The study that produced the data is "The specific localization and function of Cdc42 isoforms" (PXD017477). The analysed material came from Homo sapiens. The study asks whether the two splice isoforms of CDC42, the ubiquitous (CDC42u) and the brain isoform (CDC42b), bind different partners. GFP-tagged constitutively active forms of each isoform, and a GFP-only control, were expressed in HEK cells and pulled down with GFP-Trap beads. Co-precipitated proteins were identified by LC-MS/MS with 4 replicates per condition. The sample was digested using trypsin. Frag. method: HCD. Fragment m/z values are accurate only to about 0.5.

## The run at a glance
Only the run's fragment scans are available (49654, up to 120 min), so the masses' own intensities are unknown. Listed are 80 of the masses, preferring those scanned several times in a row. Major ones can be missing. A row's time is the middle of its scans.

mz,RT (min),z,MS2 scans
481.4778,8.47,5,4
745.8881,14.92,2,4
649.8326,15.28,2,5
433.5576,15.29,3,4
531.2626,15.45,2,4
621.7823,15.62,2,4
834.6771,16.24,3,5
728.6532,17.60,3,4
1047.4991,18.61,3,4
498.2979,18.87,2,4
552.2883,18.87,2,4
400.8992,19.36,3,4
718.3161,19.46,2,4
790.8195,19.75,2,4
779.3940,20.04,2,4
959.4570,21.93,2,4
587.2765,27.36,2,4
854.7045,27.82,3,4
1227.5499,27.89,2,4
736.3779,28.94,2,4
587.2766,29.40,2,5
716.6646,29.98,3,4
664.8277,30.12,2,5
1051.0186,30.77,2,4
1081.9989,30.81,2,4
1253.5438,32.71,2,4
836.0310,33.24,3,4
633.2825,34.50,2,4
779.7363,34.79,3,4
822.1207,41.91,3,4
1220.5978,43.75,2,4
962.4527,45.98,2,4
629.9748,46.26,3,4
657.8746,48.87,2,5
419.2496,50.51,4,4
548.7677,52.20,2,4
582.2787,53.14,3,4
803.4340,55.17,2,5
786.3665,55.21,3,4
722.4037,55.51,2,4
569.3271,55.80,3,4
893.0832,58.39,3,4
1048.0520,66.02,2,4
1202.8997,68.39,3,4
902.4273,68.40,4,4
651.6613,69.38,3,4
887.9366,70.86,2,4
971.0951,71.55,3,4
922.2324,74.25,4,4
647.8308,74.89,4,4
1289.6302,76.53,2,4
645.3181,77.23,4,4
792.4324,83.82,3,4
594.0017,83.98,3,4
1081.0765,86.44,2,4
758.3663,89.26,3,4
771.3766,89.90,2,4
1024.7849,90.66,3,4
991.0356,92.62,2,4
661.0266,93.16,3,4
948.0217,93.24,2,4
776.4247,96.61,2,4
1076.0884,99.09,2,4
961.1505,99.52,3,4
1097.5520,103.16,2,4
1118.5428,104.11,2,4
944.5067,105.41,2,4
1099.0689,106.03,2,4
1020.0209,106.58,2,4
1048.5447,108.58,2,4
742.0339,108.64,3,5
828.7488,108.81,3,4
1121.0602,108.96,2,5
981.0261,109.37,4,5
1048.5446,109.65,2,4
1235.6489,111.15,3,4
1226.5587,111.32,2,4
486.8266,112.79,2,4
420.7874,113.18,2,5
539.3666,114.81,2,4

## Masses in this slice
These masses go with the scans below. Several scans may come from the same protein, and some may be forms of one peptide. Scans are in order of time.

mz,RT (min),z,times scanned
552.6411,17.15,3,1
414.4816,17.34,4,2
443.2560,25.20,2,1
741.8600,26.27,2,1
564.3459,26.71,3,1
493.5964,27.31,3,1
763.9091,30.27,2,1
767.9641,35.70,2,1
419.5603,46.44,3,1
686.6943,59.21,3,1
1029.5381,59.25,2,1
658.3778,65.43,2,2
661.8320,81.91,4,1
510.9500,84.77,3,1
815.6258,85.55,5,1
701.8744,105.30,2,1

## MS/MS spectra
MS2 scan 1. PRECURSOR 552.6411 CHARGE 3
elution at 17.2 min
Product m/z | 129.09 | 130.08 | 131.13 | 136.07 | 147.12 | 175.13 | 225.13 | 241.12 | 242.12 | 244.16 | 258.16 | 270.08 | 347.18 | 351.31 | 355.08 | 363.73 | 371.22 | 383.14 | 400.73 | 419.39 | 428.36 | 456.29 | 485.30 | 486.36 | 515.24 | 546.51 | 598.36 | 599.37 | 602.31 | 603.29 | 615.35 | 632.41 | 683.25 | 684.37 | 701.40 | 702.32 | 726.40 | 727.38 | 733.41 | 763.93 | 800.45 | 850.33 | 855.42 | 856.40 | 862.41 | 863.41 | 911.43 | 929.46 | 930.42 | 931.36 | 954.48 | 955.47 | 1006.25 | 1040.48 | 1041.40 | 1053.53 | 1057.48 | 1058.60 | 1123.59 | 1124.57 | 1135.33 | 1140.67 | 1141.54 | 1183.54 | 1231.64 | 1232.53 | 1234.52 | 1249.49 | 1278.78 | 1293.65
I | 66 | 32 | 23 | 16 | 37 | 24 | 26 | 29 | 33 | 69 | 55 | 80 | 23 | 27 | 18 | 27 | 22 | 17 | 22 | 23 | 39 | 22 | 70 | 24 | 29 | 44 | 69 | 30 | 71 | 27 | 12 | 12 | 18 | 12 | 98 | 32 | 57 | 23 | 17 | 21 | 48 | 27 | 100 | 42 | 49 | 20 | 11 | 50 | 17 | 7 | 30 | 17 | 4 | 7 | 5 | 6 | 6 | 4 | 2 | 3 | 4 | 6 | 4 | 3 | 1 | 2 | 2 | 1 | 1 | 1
Proposed peptide: NRITLQEVVSHCKK via the M+1 peak (0.90)
From: Ras GTPase-activating-like protein IQGAP3 (IQGAP3, Q86VI3)
Annotated peaks: {"129.09": "y(1)-H2O", "136.07": "b(2)++", "147.12": "y(1)", "258.16": "y(4)++ or y(2)-NH3", "351.31": "y(6)++", "363.73": "b(6)++", "400.73": "y(7)++", "419.39": "b(7)-H2O++", "428.36": "b(7)++", "456.29": "y(8)-H2O++ or y(12)-H2O+++", "485.30": "b(4)", "486.36": "b(4) M+1", "515.24": "y(4)", "546.51": "precursor-H2O+++", "598.36": "b(5)", "599.37": "b(5) M+1", "602.31": "y(5)", "603.29": "y(5) M+1", "701.40": "y(6)", "702.32": "y(6) M+1", "726.40": "b(6)", "727.38": "b(6) M+1", "800.45": "y(7)", "855.42": "b(7)", "856.40": "b(7) M+1", "911.43": "y(8)-H2O", "929.46": "y(8)", "930.42": "y(8) M+1", "954.48": "b(8)", "955.47": "b(8) M+1", "1040.48": "y(9)-NH3", "1041.40": "y(9)-NH3 M+1", "1053.53": "b(9)", "1057.48": "y(9)", "1058.60": "y(9) M+1", "1123.59": "b(10)-NH3", "1140.67": "b(10)", "1141.54": "b(10) M+1"}

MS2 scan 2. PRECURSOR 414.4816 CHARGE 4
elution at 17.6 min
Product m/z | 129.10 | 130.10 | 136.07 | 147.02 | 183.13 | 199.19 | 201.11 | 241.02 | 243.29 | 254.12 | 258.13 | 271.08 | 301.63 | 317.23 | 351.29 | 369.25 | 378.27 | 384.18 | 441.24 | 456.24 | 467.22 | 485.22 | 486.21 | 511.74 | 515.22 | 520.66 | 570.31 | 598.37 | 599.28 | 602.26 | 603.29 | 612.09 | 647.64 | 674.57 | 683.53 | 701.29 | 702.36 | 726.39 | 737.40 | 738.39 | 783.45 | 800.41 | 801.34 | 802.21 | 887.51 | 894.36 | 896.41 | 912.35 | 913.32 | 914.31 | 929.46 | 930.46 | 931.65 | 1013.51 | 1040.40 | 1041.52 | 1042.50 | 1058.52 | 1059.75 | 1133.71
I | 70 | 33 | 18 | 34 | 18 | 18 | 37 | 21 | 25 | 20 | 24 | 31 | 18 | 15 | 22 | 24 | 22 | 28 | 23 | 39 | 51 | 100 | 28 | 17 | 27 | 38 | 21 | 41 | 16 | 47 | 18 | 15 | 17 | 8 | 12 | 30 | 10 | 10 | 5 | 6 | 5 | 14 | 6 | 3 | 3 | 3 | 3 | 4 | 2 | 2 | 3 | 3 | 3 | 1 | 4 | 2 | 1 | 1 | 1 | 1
Proposed peptide: NRITLQEVVSHCKK (0.90)
From: Ras GTPase-activating-like protein IQGAP3 (IQGAP3, Q86VI3)
Annotated peaks: {"129.10": "y(1)-H2O", "136.07": "b(2)++", "147.02": "y(1)", "243.29": "b(4)++", "254.12": "b(2)-NH3", "258.13": "y(2)-NH3 or y(4)++", "271.08": "b(2)", "301.63": "y(5)++", "351.29": "y(6)++", "378.27": "y(3)", "384.18": "b(3)", "456.24": "y(8)-H2O++ or y(12)-H2O+++", "467.22": "b(4)-H2O", "485.22": "b(4)", "486.21": "b(4) M+1", "515.22": "y(4)", "570.31": "a(5)", "598.37": "b(5)", "599.28": "b(5) M+1", "602.26": "y(5)", "603.29": "y(5) M+1", "701.29": "y(6)", "702.36": "y(6) M+1", "726.39": "b(6)", "783.45": "y(7)-NH3", "800.41": "y(7)", "801.34": "y(7) M+1", "912.35": "y(8)-NH3", "913.32": "y(8)-NH3 M+1", "929.46": "y(8)", "1040.40": "y(9)-NH3", "1041.52": "y(9)-NH3 M+1"}

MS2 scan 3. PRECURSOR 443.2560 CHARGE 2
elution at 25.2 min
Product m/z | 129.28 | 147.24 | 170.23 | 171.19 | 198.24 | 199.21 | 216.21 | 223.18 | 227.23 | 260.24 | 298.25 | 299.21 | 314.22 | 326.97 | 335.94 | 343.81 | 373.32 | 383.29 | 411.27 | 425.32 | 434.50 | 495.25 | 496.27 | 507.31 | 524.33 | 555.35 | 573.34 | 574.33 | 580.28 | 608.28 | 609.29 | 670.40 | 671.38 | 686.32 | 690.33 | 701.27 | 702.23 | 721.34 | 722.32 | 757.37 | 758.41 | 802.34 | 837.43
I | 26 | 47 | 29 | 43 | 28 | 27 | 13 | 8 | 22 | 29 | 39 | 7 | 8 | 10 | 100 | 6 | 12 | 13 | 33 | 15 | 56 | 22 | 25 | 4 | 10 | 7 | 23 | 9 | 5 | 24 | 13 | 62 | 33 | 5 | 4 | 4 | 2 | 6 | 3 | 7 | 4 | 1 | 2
Proposed peptide: QSPEALLK (0.99)
From: Ras GTPase-activating-like protein IQGAP3 (IQGAP3, Q86VI3)
Annotated peaks: {"129.28": "y(1)-H2O", "147.24": "y(1)", "198.24": "b(2)-H2O", "216.21": "b(2)", "260.24": "y(2)", "326.97": "y(6)-H2O++", "335.94": "y(6)++", "373.32": "y(3)", "425.32": "b(4)-NH3", "434.50": "precursor-H2O++", "495.25": "b(5)-H2O", "496.27": "b(5)-NH3", "555.35": "y(5)-H2O", "573.34": "y(5)", "574.33": "y(5) M+1", "608.28": "b(6)-H2O", "670.40": "y(6)", "671.38": "y(6) M+1", "721.34": "b(7)-H2O", "757.37": "y(7)", "758.41": "y(7) M+1"}

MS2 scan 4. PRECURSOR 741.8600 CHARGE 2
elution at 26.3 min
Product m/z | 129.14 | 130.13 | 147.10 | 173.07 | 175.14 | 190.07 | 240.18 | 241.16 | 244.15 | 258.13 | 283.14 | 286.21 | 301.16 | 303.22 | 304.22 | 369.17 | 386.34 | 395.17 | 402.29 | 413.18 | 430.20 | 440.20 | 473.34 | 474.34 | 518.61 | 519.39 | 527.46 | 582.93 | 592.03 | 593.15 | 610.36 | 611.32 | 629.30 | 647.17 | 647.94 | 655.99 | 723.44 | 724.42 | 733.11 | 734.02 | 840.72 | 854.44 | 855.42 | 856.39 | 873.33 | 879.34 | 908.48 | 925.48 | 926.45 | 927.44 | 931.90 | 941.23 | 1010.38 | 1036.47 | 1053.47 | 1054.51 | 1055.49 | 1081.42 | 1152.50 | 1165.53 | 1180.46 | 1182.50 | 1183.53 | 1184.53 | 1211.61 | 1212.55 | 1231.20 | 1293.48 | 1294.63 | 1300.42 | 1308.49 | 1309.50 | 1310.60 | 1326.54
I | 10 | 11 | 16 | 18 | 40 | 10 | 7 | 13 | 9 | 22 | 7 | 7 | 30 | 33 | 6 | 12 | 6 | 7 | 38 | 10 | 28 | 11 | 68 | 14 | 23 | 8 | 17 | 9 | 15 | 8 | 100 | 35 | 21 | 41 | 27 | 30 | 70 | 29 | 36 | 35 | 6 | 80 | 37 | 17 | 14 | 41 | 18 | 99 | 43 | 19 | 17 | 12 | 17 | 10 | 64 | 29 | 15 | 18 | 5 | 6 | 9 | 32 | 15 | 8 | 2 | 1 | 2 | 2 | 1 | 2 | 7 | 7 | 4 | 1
Proposed peptide: GDQEQAMLHAVQR (0.99)
From: Ras GTPase-activating-like protein IQGAP3 (IQGAP3, Q86VI3)
Annotated peaks: {"173.07": "b(2)", "175.14": "y(1)", "283.14": "b(3)-H2O", "286.21": "y(2)-NH3", "301.16": "b(3)", "303.22": "y(2)", "402.29": "y(3)", "413.18": "b(4)-NH3", "430.20": "b(4)", "473.34": "y(4)", "474.34": "y(4) M+1", "527.46": "y(9)++", "582.93": "y(10)-H2O++", "592.03": "y(10)++", "610.36": "y(5)", "611.32": "y(5) M+1", "629.30": "b(6)", "655.99": "y(11)++", "723.44": "y(6)", "724.42": "y(6) M+1", "733.11": "precursor-H2O++", "854.44": "y(7)", "855.42": "y(7) M+1", "873.33": "b(8)", "908.48": "y(8)-NH3", "925.48": "y(8)", "926.45": "y(8) M+1", "1010.38": "b(9)", "1036.47": "y(9)-NH3", "1053.47": "y(9)", "1054.51": "y(9) M+1", "1081.42": "b(10)", "1152.50": "a(11)", "1165.53": "y(10)-NH3", "1180.46": "b(11)", "1182.50": "y(10)", "1183.53": "y(10) M+1", "1308.49": "b(12)", "1309.50": "b(12) M+1"}

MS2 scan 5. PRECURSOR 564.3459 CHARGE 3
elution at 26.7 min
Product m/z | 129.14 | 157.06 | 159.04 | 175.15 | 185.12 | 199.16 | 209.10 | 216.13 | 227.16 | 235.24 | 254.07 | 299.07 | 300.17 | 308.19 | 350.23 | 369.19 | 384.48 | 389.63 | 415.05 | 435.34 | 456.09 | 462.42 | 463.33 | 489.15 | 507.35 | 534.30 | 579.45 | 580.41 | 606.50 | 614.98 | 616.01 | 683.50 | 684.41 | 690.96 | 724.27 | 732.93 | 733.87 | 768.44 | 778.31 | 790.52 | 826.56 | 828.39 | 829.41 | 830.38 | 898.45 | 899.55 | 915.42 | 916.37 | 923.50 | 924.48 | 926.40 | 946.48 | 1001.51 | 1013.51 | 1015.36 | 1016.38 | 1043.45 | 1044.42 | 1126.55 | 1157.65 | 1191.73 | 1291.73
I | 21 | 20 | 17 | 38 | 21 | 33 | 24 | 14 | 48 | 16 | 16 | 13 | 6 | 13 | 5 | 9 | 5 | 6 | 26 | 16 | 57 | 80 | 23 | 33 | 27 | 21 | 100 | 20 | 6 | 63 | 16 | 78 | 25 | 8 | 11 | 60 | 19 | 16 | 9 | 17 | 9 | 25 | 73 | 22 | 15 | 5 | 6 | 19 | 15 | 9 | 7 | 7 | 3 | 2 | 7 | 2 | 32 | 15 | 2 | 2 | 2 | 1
Proposed peptide: ILVHAPHPPLSVVRR (0.99)
From: Ras GTPase-activating-like protein IQGAP3 (IQGAP3, Q86VI3)
Annotated peaks: {"157.06": "y(1)-H2O", "175.15": "y(1)", "199.16": "a(2)", "209.10": "b(2)-H2O", "227.16": "b(2)", "308.19": "b(3)-H2O", "435.34": "a(4)", "456.09": "y(12)+++", "462.42": "y(8)++", "489.15": "y(13)+++", "534.30": "b(5)", "579.45": "y(10)++", "614.98": "y(11)++", "683.50": "y(12)++", "732.93": "y(13)++", "768.44": "b(7)", "826.56": "y(7)", "923.50": "y(8)", "924.48": "y(8) M+1", "1157.65": "y(10)"}

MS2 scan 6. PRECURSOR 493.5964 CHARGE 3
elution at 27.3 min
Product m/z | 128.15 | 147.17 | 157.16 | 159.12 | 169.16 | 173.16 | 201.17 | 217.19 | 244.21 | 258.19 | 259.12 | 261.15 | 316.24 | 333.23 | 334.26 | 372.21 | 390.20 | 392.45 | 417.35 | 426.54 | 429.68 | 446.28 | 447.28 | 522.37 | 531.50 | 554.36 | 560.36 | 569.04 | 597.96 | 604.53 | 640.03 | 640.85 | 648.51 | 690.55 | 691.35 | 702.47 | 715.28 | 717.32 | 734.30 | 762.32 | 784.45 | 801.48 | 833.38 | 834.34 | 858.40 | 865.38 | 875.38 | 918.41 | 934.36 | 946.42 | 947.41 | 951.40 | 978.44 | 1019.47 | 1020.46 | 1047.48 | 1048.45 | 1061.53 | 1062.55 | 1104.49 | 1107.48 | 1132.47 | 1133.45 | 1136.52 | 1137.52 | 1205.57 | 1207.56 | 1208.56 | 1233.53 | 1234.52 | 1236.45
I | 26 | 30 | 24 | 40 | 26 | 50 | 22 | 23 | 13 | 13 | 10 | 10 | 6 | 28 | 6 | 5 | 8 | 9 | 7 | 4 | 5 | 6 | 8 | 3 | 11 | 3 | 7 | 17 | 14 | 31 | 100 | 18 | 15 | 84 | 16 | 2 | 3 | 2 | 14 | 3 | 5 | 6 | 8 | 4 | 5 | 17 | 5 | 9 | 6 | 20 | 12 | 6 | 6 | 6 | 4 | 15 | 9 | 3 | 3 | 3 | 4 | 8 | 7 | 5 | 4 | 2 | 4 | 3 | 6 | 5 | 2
Proposed peptide: VTAAYDRQQLWK (0.99)
From: Ras GTPase-activating-like protein IQGAP3 (IQGAP3, Q86VI3)
Annotated peaks: {"147.17": "y(1)", "159.12": "imm. W", "173.16": "a(2)", "201.17": "b(2)", "244.21": "a(3)", "316.24": "y(2)-NH3", "333.23": "y(2)", "446.28": "y(3)", "569.04": "y(8)++", "604.53": "y(9)++", "640.03": "y(10)++", "690.55": "y(11)++", "702.47": "y(5)", "858.40": "y(6)", "1136.52": "y(8)", "1137.52": "y(8) M+1", "1207.56": "y(9)", "1208.56": "y(9) M+1"}

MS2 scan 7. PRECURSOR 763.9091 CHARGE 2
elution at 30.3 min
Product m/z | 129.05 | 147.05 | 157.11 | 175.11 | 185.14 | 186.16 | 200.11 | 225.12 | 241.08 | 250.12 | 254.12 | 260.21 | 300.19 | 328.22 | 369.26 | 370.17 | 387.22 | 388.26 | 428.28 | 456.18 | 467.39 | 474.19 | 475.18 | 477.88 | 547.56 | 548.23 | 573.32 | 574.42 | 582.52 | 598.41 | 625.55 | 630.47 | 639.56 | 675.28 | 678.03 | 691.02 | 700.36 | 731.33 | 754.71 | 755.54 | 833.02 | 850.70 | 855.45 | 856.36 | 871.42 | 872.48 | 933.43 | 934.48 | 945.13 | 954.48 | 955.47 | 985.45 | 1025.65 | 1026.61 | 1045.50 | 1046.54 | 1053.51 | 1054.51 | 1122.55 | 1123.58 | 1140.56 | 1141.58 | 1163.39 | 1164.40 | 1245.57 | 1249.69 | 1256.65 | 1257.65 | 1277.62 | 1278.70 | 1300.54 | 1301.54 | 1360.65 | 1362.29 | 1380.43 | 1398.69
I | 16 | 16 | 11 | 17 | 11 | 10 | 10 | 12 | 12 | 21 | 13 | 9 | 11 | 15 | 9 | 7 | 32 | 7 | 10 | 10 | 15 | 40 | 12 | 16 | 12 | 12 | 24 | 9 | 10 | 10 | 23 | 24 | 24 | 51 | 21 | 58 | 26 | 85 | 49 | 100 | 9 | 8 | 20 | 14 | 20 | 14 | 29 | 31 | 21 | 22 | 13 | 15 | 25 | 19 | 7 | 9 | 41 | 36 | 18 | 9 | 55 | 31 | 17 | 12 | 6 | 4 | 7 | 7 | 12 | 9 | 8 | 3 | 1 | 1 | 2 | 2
Against scan 2, this peptide measures about 128.09 Da lighter. The peaks in common include scan 2's b(5) and y(1). Moved by the same mass: that scan's y(3) to 250.12 (y(2) here), y(4) to 387.22 (y(3) here), y(5) to 474.19 (y(4) here), y(6) to 573.32 (y(5) here).
Proposed peptide: NRITLQEVVSHCK (0.90)
From: Ras GTPase-activating-like protein IQGAP3 (IQGAP3, Q86VI3)
Annotated peaks: {"129.05": "y(1)-H2O", "147.05": "y(1)", "250.12": "y(2)", "254.12": "b(2)-NH3", "387.22": "y(3)", "388.26": "y(3) M+1", "428.28": "b(7)++", "456.18": "y(4)-H2O or y(8)-H2O++", "474.19": "y(4)", "475.18": "y(4) M+1", "477.88": "b(8)++", "573.32": "y(5)", "574.42": "y(5) M+1", "598.41": "b(5)", "639.56": "b(11)++", "691.02": "b(12)++", "754.71": "precursor-H2O++", "855.45": "b(7)", "856.36": "b(7) M+1", "954.48": "b(8)", "955.47": "b(8) M+1", "1053.51": "b(9)", "1122.55": "b(10)-H2O", "1140.56": "b(10)", "1141.58": "b(10) M+1", "1249.69": "a(11)", "1256.65": "y(11)", "1277.62": "b(11)", "1278.70": "b(11) M+1"}

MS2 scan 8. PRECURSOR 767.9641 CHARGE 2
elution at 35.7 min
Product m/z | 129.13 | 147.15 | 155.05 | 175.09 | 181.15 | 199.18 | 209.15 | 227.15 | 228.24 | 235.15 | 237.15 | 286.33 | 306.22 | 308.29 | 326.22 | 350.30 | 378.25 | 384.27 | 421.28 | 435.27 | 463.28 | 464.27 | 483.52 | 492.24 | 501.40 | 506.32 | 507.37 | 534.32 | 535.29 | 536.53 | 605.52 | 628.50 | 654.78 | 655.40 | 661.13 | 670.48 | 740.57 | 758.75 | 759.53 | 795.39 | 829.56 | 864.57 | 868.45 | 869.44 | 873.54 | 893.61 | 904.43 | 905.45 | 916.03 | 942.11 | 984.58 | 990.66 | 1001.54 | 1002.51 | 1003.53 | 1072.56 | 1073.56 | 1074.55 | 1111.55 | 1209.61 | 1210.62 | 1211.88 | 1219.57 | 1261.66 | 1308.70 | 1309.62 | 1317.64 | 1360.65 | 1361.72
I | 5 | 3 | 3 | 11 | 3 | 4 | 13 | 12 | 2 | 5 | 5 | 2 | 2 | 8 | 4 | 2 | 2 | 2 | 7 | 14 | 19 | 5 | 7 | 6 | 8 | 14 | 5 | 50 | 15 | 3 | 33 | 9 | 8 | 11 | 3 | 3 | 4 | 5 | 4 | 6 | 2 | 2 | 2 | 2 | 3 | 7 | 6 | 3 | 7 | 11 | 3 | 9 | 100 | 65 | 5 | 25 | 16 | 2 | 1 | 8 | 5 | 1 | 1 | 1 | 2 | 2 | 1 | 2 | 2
Relative to scan 5, the neutral mass is about 156.10 Da lighter. Recurring here: scan 5's b(2), b(5) and y(1). Moved by the same mass, divided by the ion's charge: that scan's y(7) to 670.48 (y(6) here), y(10) to 1001.54 (y(9) here), y(10)++ to 501.40 (y(9)++ here), y(12)++ to 605.52 (y(11)++ here), y(13)++ to 654.78 (y(12)++ here).
Proposed peptide: ILVHAPHPPLSVVR (0.99)
From: Ras GTPase-activating-like protein IQGAP3 (IQGAP3, Q86VI3)
Annotated peaks: {"175.09": "y(1)", "199.18": "a(2)", "209.15": "b(2)-H2O", "227.15": "b(2)", "308.29": "b(3)-H2O", "326.22": "b(3)", "435.27": "a(4)", "463.28": "b(4)", "464.27": "b(4) M+1", "492.24": "y(9)-H2O++", "501.40": "y(9)++", "506.32": "a(5)", "534.32": "b(5)", "535.29": "b(5) M+1", "605.52": "y(11)++", "654.78": "y(12)++", "670.48": "y(6)", "904.43": "y(8)", "905.45": "y(8) M+1", "984.58": "y(9)-NH3", "1001.54": "y(9)", "1002.51": "y(9) M+1", "1072.56": "y(10)", "1073.56": "y(10) M+1", "1209.61": "y(11)", "1210.62": "y(11) M+1", "1261.66": "b(12)"}

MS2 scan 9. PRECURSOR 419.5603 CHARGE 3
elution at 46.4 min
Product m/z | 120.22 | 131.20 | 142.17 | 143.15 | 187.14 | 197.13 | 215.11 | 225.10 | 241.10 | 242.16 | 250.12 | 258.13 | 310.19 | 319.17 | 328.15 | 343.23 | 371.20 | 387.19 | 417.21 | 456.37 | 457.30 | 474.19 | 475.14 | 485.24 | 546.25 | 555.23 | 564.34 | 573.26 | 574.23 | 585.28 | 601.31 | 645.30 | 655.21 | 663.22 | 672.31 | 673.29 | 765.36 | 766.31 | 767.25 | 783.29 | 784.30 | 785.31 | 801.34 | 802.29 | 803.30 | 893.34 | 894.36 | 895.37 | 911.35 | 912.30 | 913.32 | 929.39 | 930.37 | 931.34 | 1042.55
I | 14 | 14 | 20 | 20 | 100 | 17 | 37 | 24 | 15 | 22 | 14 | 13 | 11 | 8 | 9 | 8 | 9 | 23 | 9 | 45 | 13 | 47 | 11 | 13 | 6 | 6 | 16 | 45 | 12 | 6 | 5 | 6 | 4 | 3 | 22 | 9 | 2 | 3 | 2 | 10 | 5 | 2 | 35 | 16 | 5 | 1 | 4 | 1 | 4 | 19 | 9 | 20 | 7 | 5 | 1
Relative to scan 7, this peptide measures about 270.14 Da lighter. Shared peaks include that scan's y(2), y(3), y(4) and y(5). Moved by the same mass: that scan's b(7) to 585.28 (b(5) here).
Proposed peptide: ITLQEVVSHCK (0.90)
From: Ras GTPase-activating-like protein IQGAP3 (IQGAP3, Q86VI3)
Annotated peaks: {"187.14": "a(2)", "197.13": "b(2)-H2O", "215.11": "b(2)", "225.10": "y(6)+++", "250.12": "y(2)", "310.19": "b(3)-H2O", "387.19": "y(3)", "456.37": "b(4) or y(8)-H2O++", "474.19": "y(4)", "475.14": "y(4) M+1", "555.23": "y(5)-H2O", "573.26": "y(5)", "574.23": "y(5) M+1", "585.28": "b(5)", "655.21": "y(6)-NH3", "672.31": "y(6)", "673.29": "y(6) M+1", "765.36": "b(7)-H2O", "801.34": "y(7)", "802.29": "y(7) M+1", "911.35": "y(8)-H2O", "929.39": "y(8)", "930.37": "y(8) M+1", "1042.55": "y(9)"}

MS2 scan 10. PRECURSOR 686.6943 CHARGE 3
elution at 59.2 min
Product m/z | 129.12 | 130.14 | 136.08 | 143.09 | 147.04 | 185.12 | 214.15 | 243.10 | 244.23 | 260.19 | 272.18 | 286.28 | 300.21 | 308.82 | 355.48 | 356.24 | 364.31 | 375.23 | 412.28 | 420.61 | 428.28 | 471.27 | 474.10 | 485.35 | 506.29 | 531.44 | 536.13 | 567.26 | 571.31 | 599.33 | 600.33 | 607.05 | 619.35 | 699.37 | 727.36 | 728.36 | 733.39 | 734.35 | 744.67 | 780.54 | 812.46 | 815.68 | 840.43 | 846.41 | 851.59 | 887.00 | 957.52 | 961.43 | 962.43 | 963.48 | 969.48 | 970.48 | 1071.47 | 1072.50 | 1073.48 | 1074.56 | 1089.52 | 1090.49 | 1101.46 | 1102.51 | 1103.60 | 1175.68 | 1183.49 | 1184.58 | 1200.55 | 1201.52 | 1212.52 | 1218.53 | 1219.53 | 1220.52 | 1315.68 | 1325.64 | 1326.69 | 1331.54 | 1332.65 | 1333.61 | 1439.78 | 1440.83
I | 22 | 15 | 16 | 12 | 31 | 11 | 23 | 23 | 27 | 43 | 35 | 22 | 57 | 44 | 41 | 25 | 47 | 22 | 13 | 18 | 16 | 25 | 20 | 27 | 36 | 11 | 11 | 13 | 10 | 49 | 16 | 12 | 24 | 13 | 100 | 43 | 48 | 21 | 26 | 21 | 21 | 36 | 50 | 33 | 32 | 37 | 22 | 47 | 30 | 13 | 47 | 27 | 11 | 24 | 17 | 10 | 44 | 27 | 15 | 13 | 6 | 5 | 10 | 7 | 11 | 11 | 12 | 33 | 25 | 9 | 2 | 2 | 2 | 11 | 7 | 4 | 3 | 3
Proposed peptide: IRSNQQLEQDLNIMDIK (0.99)
From: Ras GTPase-activating-like protein IQGAP3 (IQGAP3, Q86VI3)
Annotated peaks: {"129.12": "y(1)-H2O", "136.08": "b(2)++", "147.04": "y(1)", "243.10": "y(2)-NH3", "260.19": "y(2)", "300.21": "b(5)++", "364.31": "b(6)++", "375.23": "y(3)", "420.61": "b(7)++", "471.27": "b(4)", "485.35": "b(8)++", "506.29": "y(4)", "571.31": "a(5)", "599.33": "b(5)", "600.33": "b(5) M+1", "607.05": "b(10)++", "619.35": "y(5)", "699.37": "a(6)", "727.36": "b(6)", "728.36": "b(6) M+1", "733.39": "y(6)", "734.35": "y(6) M+1", "812.46": "a(7)", "840.43": "b(7)", "846.41": "y(7)", "851.59": "y(14)++", "961.43": "y(8)", "962.43": "y(8) M+1", "969.48": "b(8)", "970.48": "b(8) M+1", "1071.47": "y(9)-H2O", "1072.50": "y(9)-NH3", "1073.48": "y(9)-NH3 M+1", "1089.52": "y(9)", "1090.49": "y(9) M+1", "1200.55": "y(10)-H2O", "1212.52": "b(10)", "1218.53": "y(10)", "1219.53": "y(10) M+1", "1325.64": "b(11)", "1326.69": "b(11) M+1", "1331.54": "y(11)", "1332.65": "y(11) M+1", "1439.78": "b(12)", "1440.83": "b(12) M+1"}

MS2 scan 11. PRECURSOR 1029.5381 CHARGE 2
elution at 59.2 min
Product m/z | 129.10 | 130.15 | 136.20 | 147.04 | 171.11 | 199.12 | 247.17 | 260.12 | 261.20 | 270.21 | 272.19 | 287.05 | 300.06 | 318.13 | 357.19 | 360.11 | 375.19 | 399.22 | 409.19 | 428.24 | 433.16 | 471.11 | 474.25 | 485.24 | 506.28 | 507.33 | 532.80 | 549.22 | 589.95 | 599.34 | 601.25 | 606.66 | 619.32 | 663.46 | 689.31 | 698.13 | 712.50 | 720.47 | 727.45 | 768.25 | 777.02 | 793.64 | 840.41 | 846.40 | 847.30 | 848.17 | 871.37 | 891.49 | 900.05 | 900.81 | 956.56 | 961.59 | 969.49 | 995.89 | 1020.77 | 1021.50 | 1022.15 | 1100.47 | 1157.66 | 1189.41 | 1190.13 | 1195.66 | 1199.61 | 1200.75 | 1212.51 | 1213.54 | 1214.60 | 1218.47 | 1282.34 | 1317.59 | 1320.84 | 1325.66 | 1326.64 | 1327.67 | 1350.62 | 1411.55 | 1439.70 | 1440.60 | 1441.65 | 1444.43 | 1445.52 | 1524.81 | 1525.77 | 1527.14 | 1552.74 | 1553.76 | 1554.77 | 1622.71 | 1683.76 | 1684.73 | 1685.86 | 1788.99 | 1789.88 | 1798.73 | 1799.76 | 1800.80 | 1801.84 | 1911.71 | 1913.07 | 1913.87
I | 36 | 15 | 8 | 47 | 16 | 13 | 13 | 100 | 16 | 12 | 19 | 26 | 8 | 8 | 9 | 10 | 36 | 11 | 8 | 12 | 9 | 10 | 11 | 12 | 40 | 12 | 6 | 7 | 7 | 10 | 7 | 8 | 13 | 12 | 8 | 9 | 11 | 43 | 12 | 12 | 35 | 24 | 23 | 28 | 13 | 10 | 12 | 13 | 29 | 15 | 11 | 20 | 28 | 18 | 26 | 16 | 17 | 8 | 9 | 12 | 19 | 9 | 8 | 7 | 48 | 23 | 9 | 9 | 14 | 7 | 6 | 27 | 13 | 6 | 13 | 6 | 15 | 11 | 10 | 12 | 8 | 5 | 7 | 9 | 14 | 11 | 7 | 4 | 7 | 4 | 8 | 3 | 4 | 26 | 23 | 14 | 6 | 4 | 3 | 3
Same neutral mass as scan 10, at another charge and at about the same time. The peaks in common include scan 10's y(1), y(2), y(3), y(4), y(5), y(7), y(8) and y(10).
Proposed peptide: IRSNQQLEQDLNIMDIK (0.99)
From: Ras GTPase-activating-like protein IQGAP3 (IQGAP3, Q86VI3)
Annotated peaks: {"129.10": "y(1)-H2O", "147.04": "y(1)", "260.12": "y(2)", "270.21": "b(2)", "357.19": "b(3)", "375.19": "y(3)", "471.11": "b(4)", "485.24": "b(8)++", "506.28": "y(4)", "507.33": "y(4) M+1", "549.22": "b(9)++", "599.34": "b(5)", "601.25": "y(5)-H2O", "619.32": "y(5)", "663.46": "b(11)++", "720.47": "b(12)++", "727.45": "b(6)", "777.02": "b(13)++", "840.41": "b(7)", "846.40": "y(7)", "847.30": "y(7) M+1", "900.05": "b(15)++", "956.56": "b(16)++", "961.59": "y(8)", "969.49": "b(8)", "1020.77": "precursor-H2O++", "1212.51": "b(10)", "1213.54": "b(10) M+1", "1218.47": "y(10)", "1325.66": "b(11)", "1326.64": "b(11) M+1", "1439.70": "b(12)", "1440.60": "b(12) M+1", "1524.81": "a(13)", "1552.74": "b(13)", "1553.76": "b(13) M+1", "1788.99": "y(15)", "1789.88": "y(15) M+1", "1798.73": "b(15)", "1799.76": "b(15) M+1"}

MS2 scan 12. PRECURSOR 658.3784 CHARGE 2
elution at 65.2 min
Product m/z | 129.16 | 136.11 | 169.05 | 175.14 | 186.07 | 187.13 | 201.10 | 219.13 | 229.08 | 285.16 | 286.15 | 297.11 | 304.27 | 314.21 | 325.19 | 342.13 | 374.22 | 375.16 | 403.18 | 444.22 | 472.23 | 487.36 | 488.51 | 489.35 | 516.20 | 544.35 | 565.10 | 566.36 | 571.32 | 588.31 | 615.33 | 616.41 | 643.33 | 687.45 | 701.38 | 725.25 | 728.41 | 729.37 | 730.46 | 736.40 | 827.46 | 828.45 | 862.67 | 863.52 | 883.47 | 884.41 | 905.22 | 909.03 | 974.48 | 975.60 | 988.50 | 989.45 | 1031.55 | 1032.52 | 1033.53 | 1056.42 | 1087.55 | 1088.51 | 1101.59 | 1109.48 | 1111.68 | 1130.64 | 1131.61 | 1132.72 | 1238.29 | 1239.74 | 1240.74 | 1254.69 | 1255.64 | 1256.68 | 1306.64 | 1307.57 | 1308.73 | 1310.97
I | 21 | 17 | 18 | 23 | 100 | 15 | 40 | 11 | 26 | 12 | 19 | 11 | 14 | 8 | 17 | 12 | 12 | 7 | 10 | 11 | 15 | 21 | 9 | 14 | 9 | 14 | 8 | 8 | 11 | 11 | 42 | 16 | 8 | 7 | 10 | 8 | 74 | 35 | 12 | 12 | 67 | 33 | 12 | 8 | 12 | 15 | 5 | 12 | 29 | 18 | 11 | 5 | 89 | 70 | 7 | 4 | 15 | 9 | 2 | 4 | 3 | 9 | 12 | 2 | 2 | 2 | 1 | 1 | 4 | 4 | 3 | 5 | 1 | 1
Proposed peptide: ANVGFVIQLQAR (0.99)
From: Ras GTPase-activating-like protein IQGAP3 (IQGAP3, Q86VI3)
Annotated peaks: {"169.05": "b(2)-NH3", "175.14": "y(1)", "186.07": "b(2)", "229.08": "y(2)-NH3", "285.16": "b(3)", "314.21": "a(4)", "325.19": "b(4)-NH3", "342.13": "b(4)", "374.22": "y(3)", "472.23": "b(5)-NH3", "487.36": "y(4)", "488.51": "y(4) M+1", "489.35": "b(5)", "516.20": "y(9)++", "571.32": "b(6)-NH3", "588.31": "b(6)", "615.33": "y(5)", "616.41": "y(5) M+1", "701.38": "b(7)", "728.41": "y(6)", "729.37": "y(6) M+1", "827.46": "y(7)", "828.45": "y(7) M+1", "974.48": "y(8)", "975.60": "y(8) M+1", "1031.55": "y(9)", "1032.52": "y(9) M+1", "1130.64": "y(10)"}

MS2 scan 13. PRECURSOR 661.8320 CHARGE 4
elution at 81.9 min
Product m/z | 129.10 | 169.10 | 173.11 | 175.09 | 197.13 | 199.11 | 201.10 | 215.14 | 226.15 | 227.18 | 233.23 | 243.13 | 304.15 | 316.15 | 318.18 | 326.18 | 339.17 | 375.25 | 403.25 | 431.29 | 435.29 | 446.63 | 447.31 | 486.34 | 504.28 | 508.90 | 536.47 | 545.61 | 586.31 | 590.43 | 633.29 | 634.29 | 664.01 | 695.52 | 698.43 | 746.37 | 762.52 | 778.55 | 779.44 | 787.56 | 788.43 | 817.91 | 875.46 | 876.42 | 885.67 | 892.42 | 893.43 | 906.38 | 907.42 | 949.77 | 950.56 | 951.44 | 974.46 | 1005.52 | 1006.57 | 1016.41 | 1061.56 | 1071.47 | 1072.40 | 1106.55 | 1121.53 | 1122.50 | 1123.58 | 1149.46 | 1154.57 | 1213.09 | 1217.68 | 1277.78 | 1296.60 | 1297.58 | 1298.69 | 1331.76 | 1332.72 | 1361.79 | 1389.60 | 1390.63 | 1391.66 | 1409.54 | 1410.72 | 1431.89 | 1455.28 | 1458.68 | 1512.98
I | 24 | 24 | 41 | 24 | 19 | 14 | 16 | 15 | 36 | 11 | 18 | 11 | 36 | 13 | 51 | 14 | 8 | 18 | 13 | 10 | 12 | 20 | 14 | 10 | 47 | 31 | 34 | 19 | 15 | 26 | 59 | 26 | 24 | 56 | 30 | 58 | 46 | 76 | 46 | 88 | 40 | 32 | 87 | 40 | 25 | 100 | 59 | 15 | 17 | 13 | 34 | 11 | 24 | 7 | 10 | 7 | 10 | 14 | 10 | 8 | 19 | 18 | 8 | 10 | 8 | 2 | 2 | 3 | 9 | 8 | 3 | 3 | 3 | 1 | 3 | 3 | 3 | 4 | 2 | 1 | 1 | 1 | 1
Proposed peptide: RWMEACLKEELPSPVELEESLR (0.90)
From: Ras GTPase-activating-like protein IQGAP3 (IQGAP3, Q86VI3)
Annotated peaks: {"129.10": "a(1)", "175.09": "y(1)", "326.18": "b(2)-NH3", "375.25": "y(3)", "486.34": "y(4)-H2O", "504.28": "y(4)", "536.47": "y(9)++", "586.31": "b(4)-NH3", "633.29": "y(5)", "634.29": "y(5) M+1", "695.52": "b(11)++", "746.37": "y(6)", "778.55": "b(13)-H2O++", "787.56": "b(13)++", "875.46": "y(7)", "876.42": "y(7) M+1", "885.67": "b(15)++", "949.77": "b(16)++", "974.46": "y(8)", "1006.57": "b(17)++", "1071.47": "y(9)", "1072.40": "y(9) M+1", "1389.60": "b(11)", "1390.63": "b(11) M+1"}

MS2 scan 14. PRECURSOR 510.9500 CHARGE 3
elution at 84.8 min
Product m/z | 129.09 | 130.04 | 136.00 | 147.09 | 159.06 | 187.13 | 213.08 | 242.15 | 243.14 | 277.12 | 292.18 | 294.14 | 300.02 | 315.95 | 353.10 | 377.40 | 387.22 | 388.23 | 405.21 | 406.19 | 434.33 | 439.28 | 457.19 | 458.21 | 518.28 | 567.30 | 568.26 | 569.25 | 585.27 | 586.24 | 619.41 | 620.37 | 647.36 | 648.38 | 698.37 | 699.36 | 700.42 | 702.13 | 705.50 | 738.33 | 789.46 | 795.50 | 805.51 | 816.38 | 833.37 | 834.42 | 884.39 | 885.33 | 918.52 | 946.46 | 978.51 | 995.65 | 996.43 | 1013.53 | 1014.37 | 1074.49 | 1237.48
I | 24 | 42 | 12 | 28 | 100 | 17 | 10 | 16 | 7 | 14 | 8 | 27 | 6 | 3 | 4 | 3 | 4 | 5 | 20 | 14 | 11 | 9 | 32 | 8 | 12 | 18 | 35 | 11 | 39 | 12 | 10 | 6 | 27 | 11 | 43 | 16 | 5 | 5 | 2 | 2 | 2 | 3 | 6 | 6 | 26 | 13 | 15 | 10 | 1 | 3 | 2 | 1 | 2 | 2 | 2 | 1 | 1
Proposed peptide: KIYLEWLQYFK (0.99)
From: Ras GTPase-activating-like protein IQGAP3 (IQGAP3, Q86VI3)
Annotated peaks: {"129.09": "y(1)-H2O", "130.04": "y(1)-NH3", "136.00": "imm. Y", "147.09": "y(1)", "159.06": "imm. W", "242.15": "b(2)", "277.12": "y(2)-NH3", "294.14": "y(2)", "387.22": "b(3)-H2O", "388.23": "b(3)-NH3", "405.21": "b(3)", "439.28": "y(3)-H2O", "457.19": "y(3)", "458.21": "y(3) M+1", "518.28": "b(4)", "567.30": "y(4)-H2O", "568.26": "y(4)-NH3", "569.25": "y(4)-NH3 M+1", "585.27": "y(4)", "586.24": "y(4) M+1", "619.41": "b(9)++", "647.36": "b(5)", "648.38": "b(5) M+1", "698.37": "y(5)", "699.36": "y(5) M+1", "702.13": "y(10)++", "816.38": "b(6)-NH3", "833.37": "b(6)", "834.42": "b(6) M+1", "884.39": "y(6)", "885.33": "y(6) M+1", "946.46": "b(7)", "996.43": "y(7)-NH3", "1013.53": "y(7)", "1014.37": "y(7) M+1", "1074.49": "b(8)"}

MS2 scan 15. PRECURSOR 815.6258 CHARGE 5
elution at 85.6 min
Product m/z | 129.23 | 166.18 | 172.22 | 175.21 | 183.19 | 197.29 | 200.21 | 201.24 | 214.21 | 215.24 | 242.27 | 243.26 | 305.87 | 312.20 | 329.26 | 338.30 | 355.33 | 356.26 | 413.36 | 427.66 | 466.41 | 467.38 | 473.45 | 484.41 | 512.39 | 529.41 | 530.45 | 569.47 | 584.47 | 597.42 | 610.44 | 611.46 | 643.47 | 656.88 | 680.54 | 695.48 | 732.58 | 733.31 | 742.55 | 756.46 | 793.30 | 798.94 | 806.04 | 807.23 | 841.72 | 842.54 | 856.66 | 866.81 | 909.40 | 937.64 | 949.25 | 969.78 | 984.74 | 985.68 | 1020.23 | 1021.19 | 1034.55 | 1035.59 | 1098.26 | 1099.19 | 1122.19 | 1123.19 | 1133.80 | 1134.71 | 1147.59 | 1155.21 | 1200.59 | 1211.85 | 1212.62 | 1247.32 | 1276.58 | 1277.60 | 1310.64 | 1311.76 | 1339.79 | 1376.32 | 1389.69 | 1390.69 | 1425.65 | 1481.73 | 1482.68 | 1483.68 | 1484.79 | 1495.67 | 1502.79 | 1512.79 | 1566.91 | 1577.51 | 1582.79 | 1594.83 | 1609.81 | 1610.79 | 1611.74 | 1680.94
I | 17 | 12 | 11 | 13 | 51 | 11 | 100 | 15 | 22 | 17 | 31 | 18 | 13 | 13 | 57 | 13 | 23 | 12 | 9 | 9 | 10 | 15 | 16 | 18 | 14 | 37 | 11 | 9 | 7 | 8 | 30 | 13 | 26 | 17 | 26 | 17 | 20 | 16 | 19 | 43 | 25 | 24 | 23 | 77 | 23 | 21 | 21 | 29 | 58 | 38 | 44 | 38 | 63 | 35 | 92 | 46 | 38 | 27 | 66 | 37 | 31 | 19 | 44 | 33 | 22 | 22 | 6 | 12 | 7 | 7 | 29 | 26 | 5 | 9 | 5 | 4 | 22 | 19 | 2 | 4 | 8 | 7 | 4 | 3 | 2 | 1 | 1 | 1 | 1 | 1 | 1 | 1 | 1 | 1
Compared with scan 4, the neutral mass is about 2591.39 Da heavier. The peaks in common include scan 4's y(1), y(4) and y(5).
Proposed peptide: AQELGLVELLEKEEVQAGVAAANTKGDQEQAMLHAVQR (0.99)
From: Ras GTPase-activating-like protein IQGAP3 (IQGAP3, Q86VI3)
Annotated peaks: {"172.22": "a(2)", "175.21": "y(1)", "183.19": "b(2)-NH3", "200.21": "b(2)", "305.87": "y(5)++", "312.20": "b(3)-NH3", "329.26": "b(3)", "473.45": "y(4)", "584.47": "a(6)", "610.44": "y(5)", "611.46": "y(5) M+1", "680.54": "y(19)+++", "732.58": "y(21)+++", "756.46": "y(22)+++", "798.94": "y(23)+++", "806.04": "y(14)++", "856.66": "y(15)++", "949.25": "y(17)++", "984.74": "y(18)++", "1020.23": "y(19)++", "1098.26": "y(21)++", "1122.19": "y(31)+++", "1133.80": "y(22)++", "1155.21": "y(32)+++", "1211.85": "y(34)+++", "1247.32": "y(24)++", "1310.64": "y(11)", "1311.76": "y(25)++", "1376.32": "y(26)++", "1425.65": "y(12)", "1482.68": "y(13)", "1483.68": "y(13) M+1", "1495.67": "y(28)-H2O++", "1680.94": "b(15)"}

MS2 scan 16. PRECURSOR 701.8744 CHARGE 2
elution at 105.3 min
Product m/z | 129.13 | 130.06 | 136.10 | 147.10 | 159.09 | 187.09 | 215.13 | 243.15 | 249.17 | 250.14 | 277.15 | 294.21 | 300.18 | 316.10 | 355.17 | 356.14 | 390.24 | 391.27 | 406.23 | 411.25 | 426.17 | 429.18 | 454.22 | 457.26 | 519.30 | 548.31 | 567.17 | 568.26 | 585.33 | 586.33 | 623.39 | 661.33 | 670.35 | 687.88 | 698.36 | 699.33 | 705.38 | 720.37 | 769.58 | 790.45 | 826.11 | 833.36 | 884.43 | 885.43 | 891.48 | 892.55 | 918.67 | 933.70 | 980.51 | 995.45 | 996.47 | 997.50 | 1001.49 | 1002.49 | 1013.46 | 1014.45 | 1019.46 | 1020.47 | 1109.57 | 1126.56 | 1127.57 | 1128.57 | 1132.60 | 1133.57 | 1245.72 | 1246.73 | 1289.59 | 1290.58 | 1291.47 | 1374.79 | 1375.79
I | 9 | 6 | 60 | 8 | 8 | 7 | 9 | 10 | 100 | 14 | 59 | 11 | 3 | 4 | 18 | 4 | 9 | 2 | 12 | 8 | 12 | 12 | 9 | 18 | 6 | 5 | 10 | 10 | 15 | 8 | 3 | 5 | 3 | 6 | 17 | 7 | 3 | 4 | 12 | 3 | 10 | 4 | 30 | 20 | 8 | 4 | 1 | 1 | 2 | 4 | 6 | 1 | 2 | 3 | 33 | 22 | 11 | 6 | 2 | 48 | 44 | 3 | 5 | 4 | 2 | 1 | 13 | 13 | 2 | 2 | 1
Relative to scan 14, this peptide measures about 128.09 Da lighter. Shared peaks include that scan's y(1), y(2), y(3), y(4), y(5), y(6) and y(7). Moved by the same mass: scan 14's b(3) to 277.15 (b(2) here), b(4) to 390.24 (b(3) here), b(5) to 519.30 (b(4) here), b(6) to 705.38 (b(5) here).
Proposed peptide: IYLEWLQYFK (0.99)
From: Ras GTPase-activating-like protein IQGAP3 (IQGAP3, Q86VI3)
Annotated peaks: {"129.13": "y(1)-H2O", "136.10": "imm. Y", "147.10": "y(1)", "159.09": "imm. W", "249.17": "a(2)", "277.15": "b(2)", "294.21": "y(2)", "390.24": "b(3)", "391.27": "b(3) M+1", "457.26": "y(3)", "519.30": "b(4)", "568.26": "y(4)-NH3", "585.33": "y(4)", "698.36": "y(5)", "699.33": "y(5) M+1", "705.38": "b(5)", "790.45": "a(6)", "884.43": "y(6)", "885.43": "y(6) M+1", "995.45": "y(7)-H2O", "996.47": "y(7)-NH3", "997.50": "y(7)-NH3 M+1", "1013.46": "y(7)", "1014.45": "y(7) M+1", "1126.56": "y(8)", "1289.59": "y(9)"}

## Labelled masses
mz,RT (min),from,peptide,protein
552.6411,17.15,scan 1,NRITLQEVVSHCKK via the M+1 peak,IQGAP3
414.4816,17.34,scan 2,NRITLQEVVSHCKK,IQGAP3
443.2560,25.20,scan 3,QSPEALLK,IQGAP3
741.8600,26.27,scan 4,GDQEQAMLHAVQR,IQGAP3
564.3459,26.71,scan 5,ILVHAPHPPLSVVRR,IQGAP3
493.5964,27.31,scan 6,VTAAYDRQQLWK,IQGAP3
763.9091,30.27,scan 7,NRITLQEVVSHCK,IQGAP3
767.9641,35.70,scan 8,ILVHAPHPPLSVVR,IQGAP3
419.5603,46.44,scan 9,ITLQEVVSHCK,IQGAP3
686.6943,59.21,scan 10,IRSNQQLEQDLNIMDIK,IQGAP3
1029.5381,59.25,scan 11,IRSNQQLEQDLNIMDIK,IQGAP3
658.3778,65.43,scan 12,ANVGFVIQLQAR,IQGAP3
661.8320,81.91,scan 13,RWMEACLKEELPSPVELEESLR,IQGAP3
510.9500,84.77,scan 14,KIYLEWLQYFK,IQGAP3
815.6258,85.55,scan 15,AQELGLVELLEKEEVQAGVAAANTKGDQEQAMLHAVQR,IQGAP3
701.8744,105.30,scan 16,IYLEWLQYFK,IQGAP3

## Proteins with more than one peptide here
- Scans 1, 2, 3, 4, 5, 6, 7, 8, 9, 10, 11, 12, 13, 14, 15 and 16: 14 peptides of Ras GTPase-activating-like protein IQGAP3 (IQGAP3, Q86VI3). These scans cover residues 42-63, 307-314, 346-383, 717-740, 778-788, 842-856, 885-901 and 908-921 of its 1631 residues.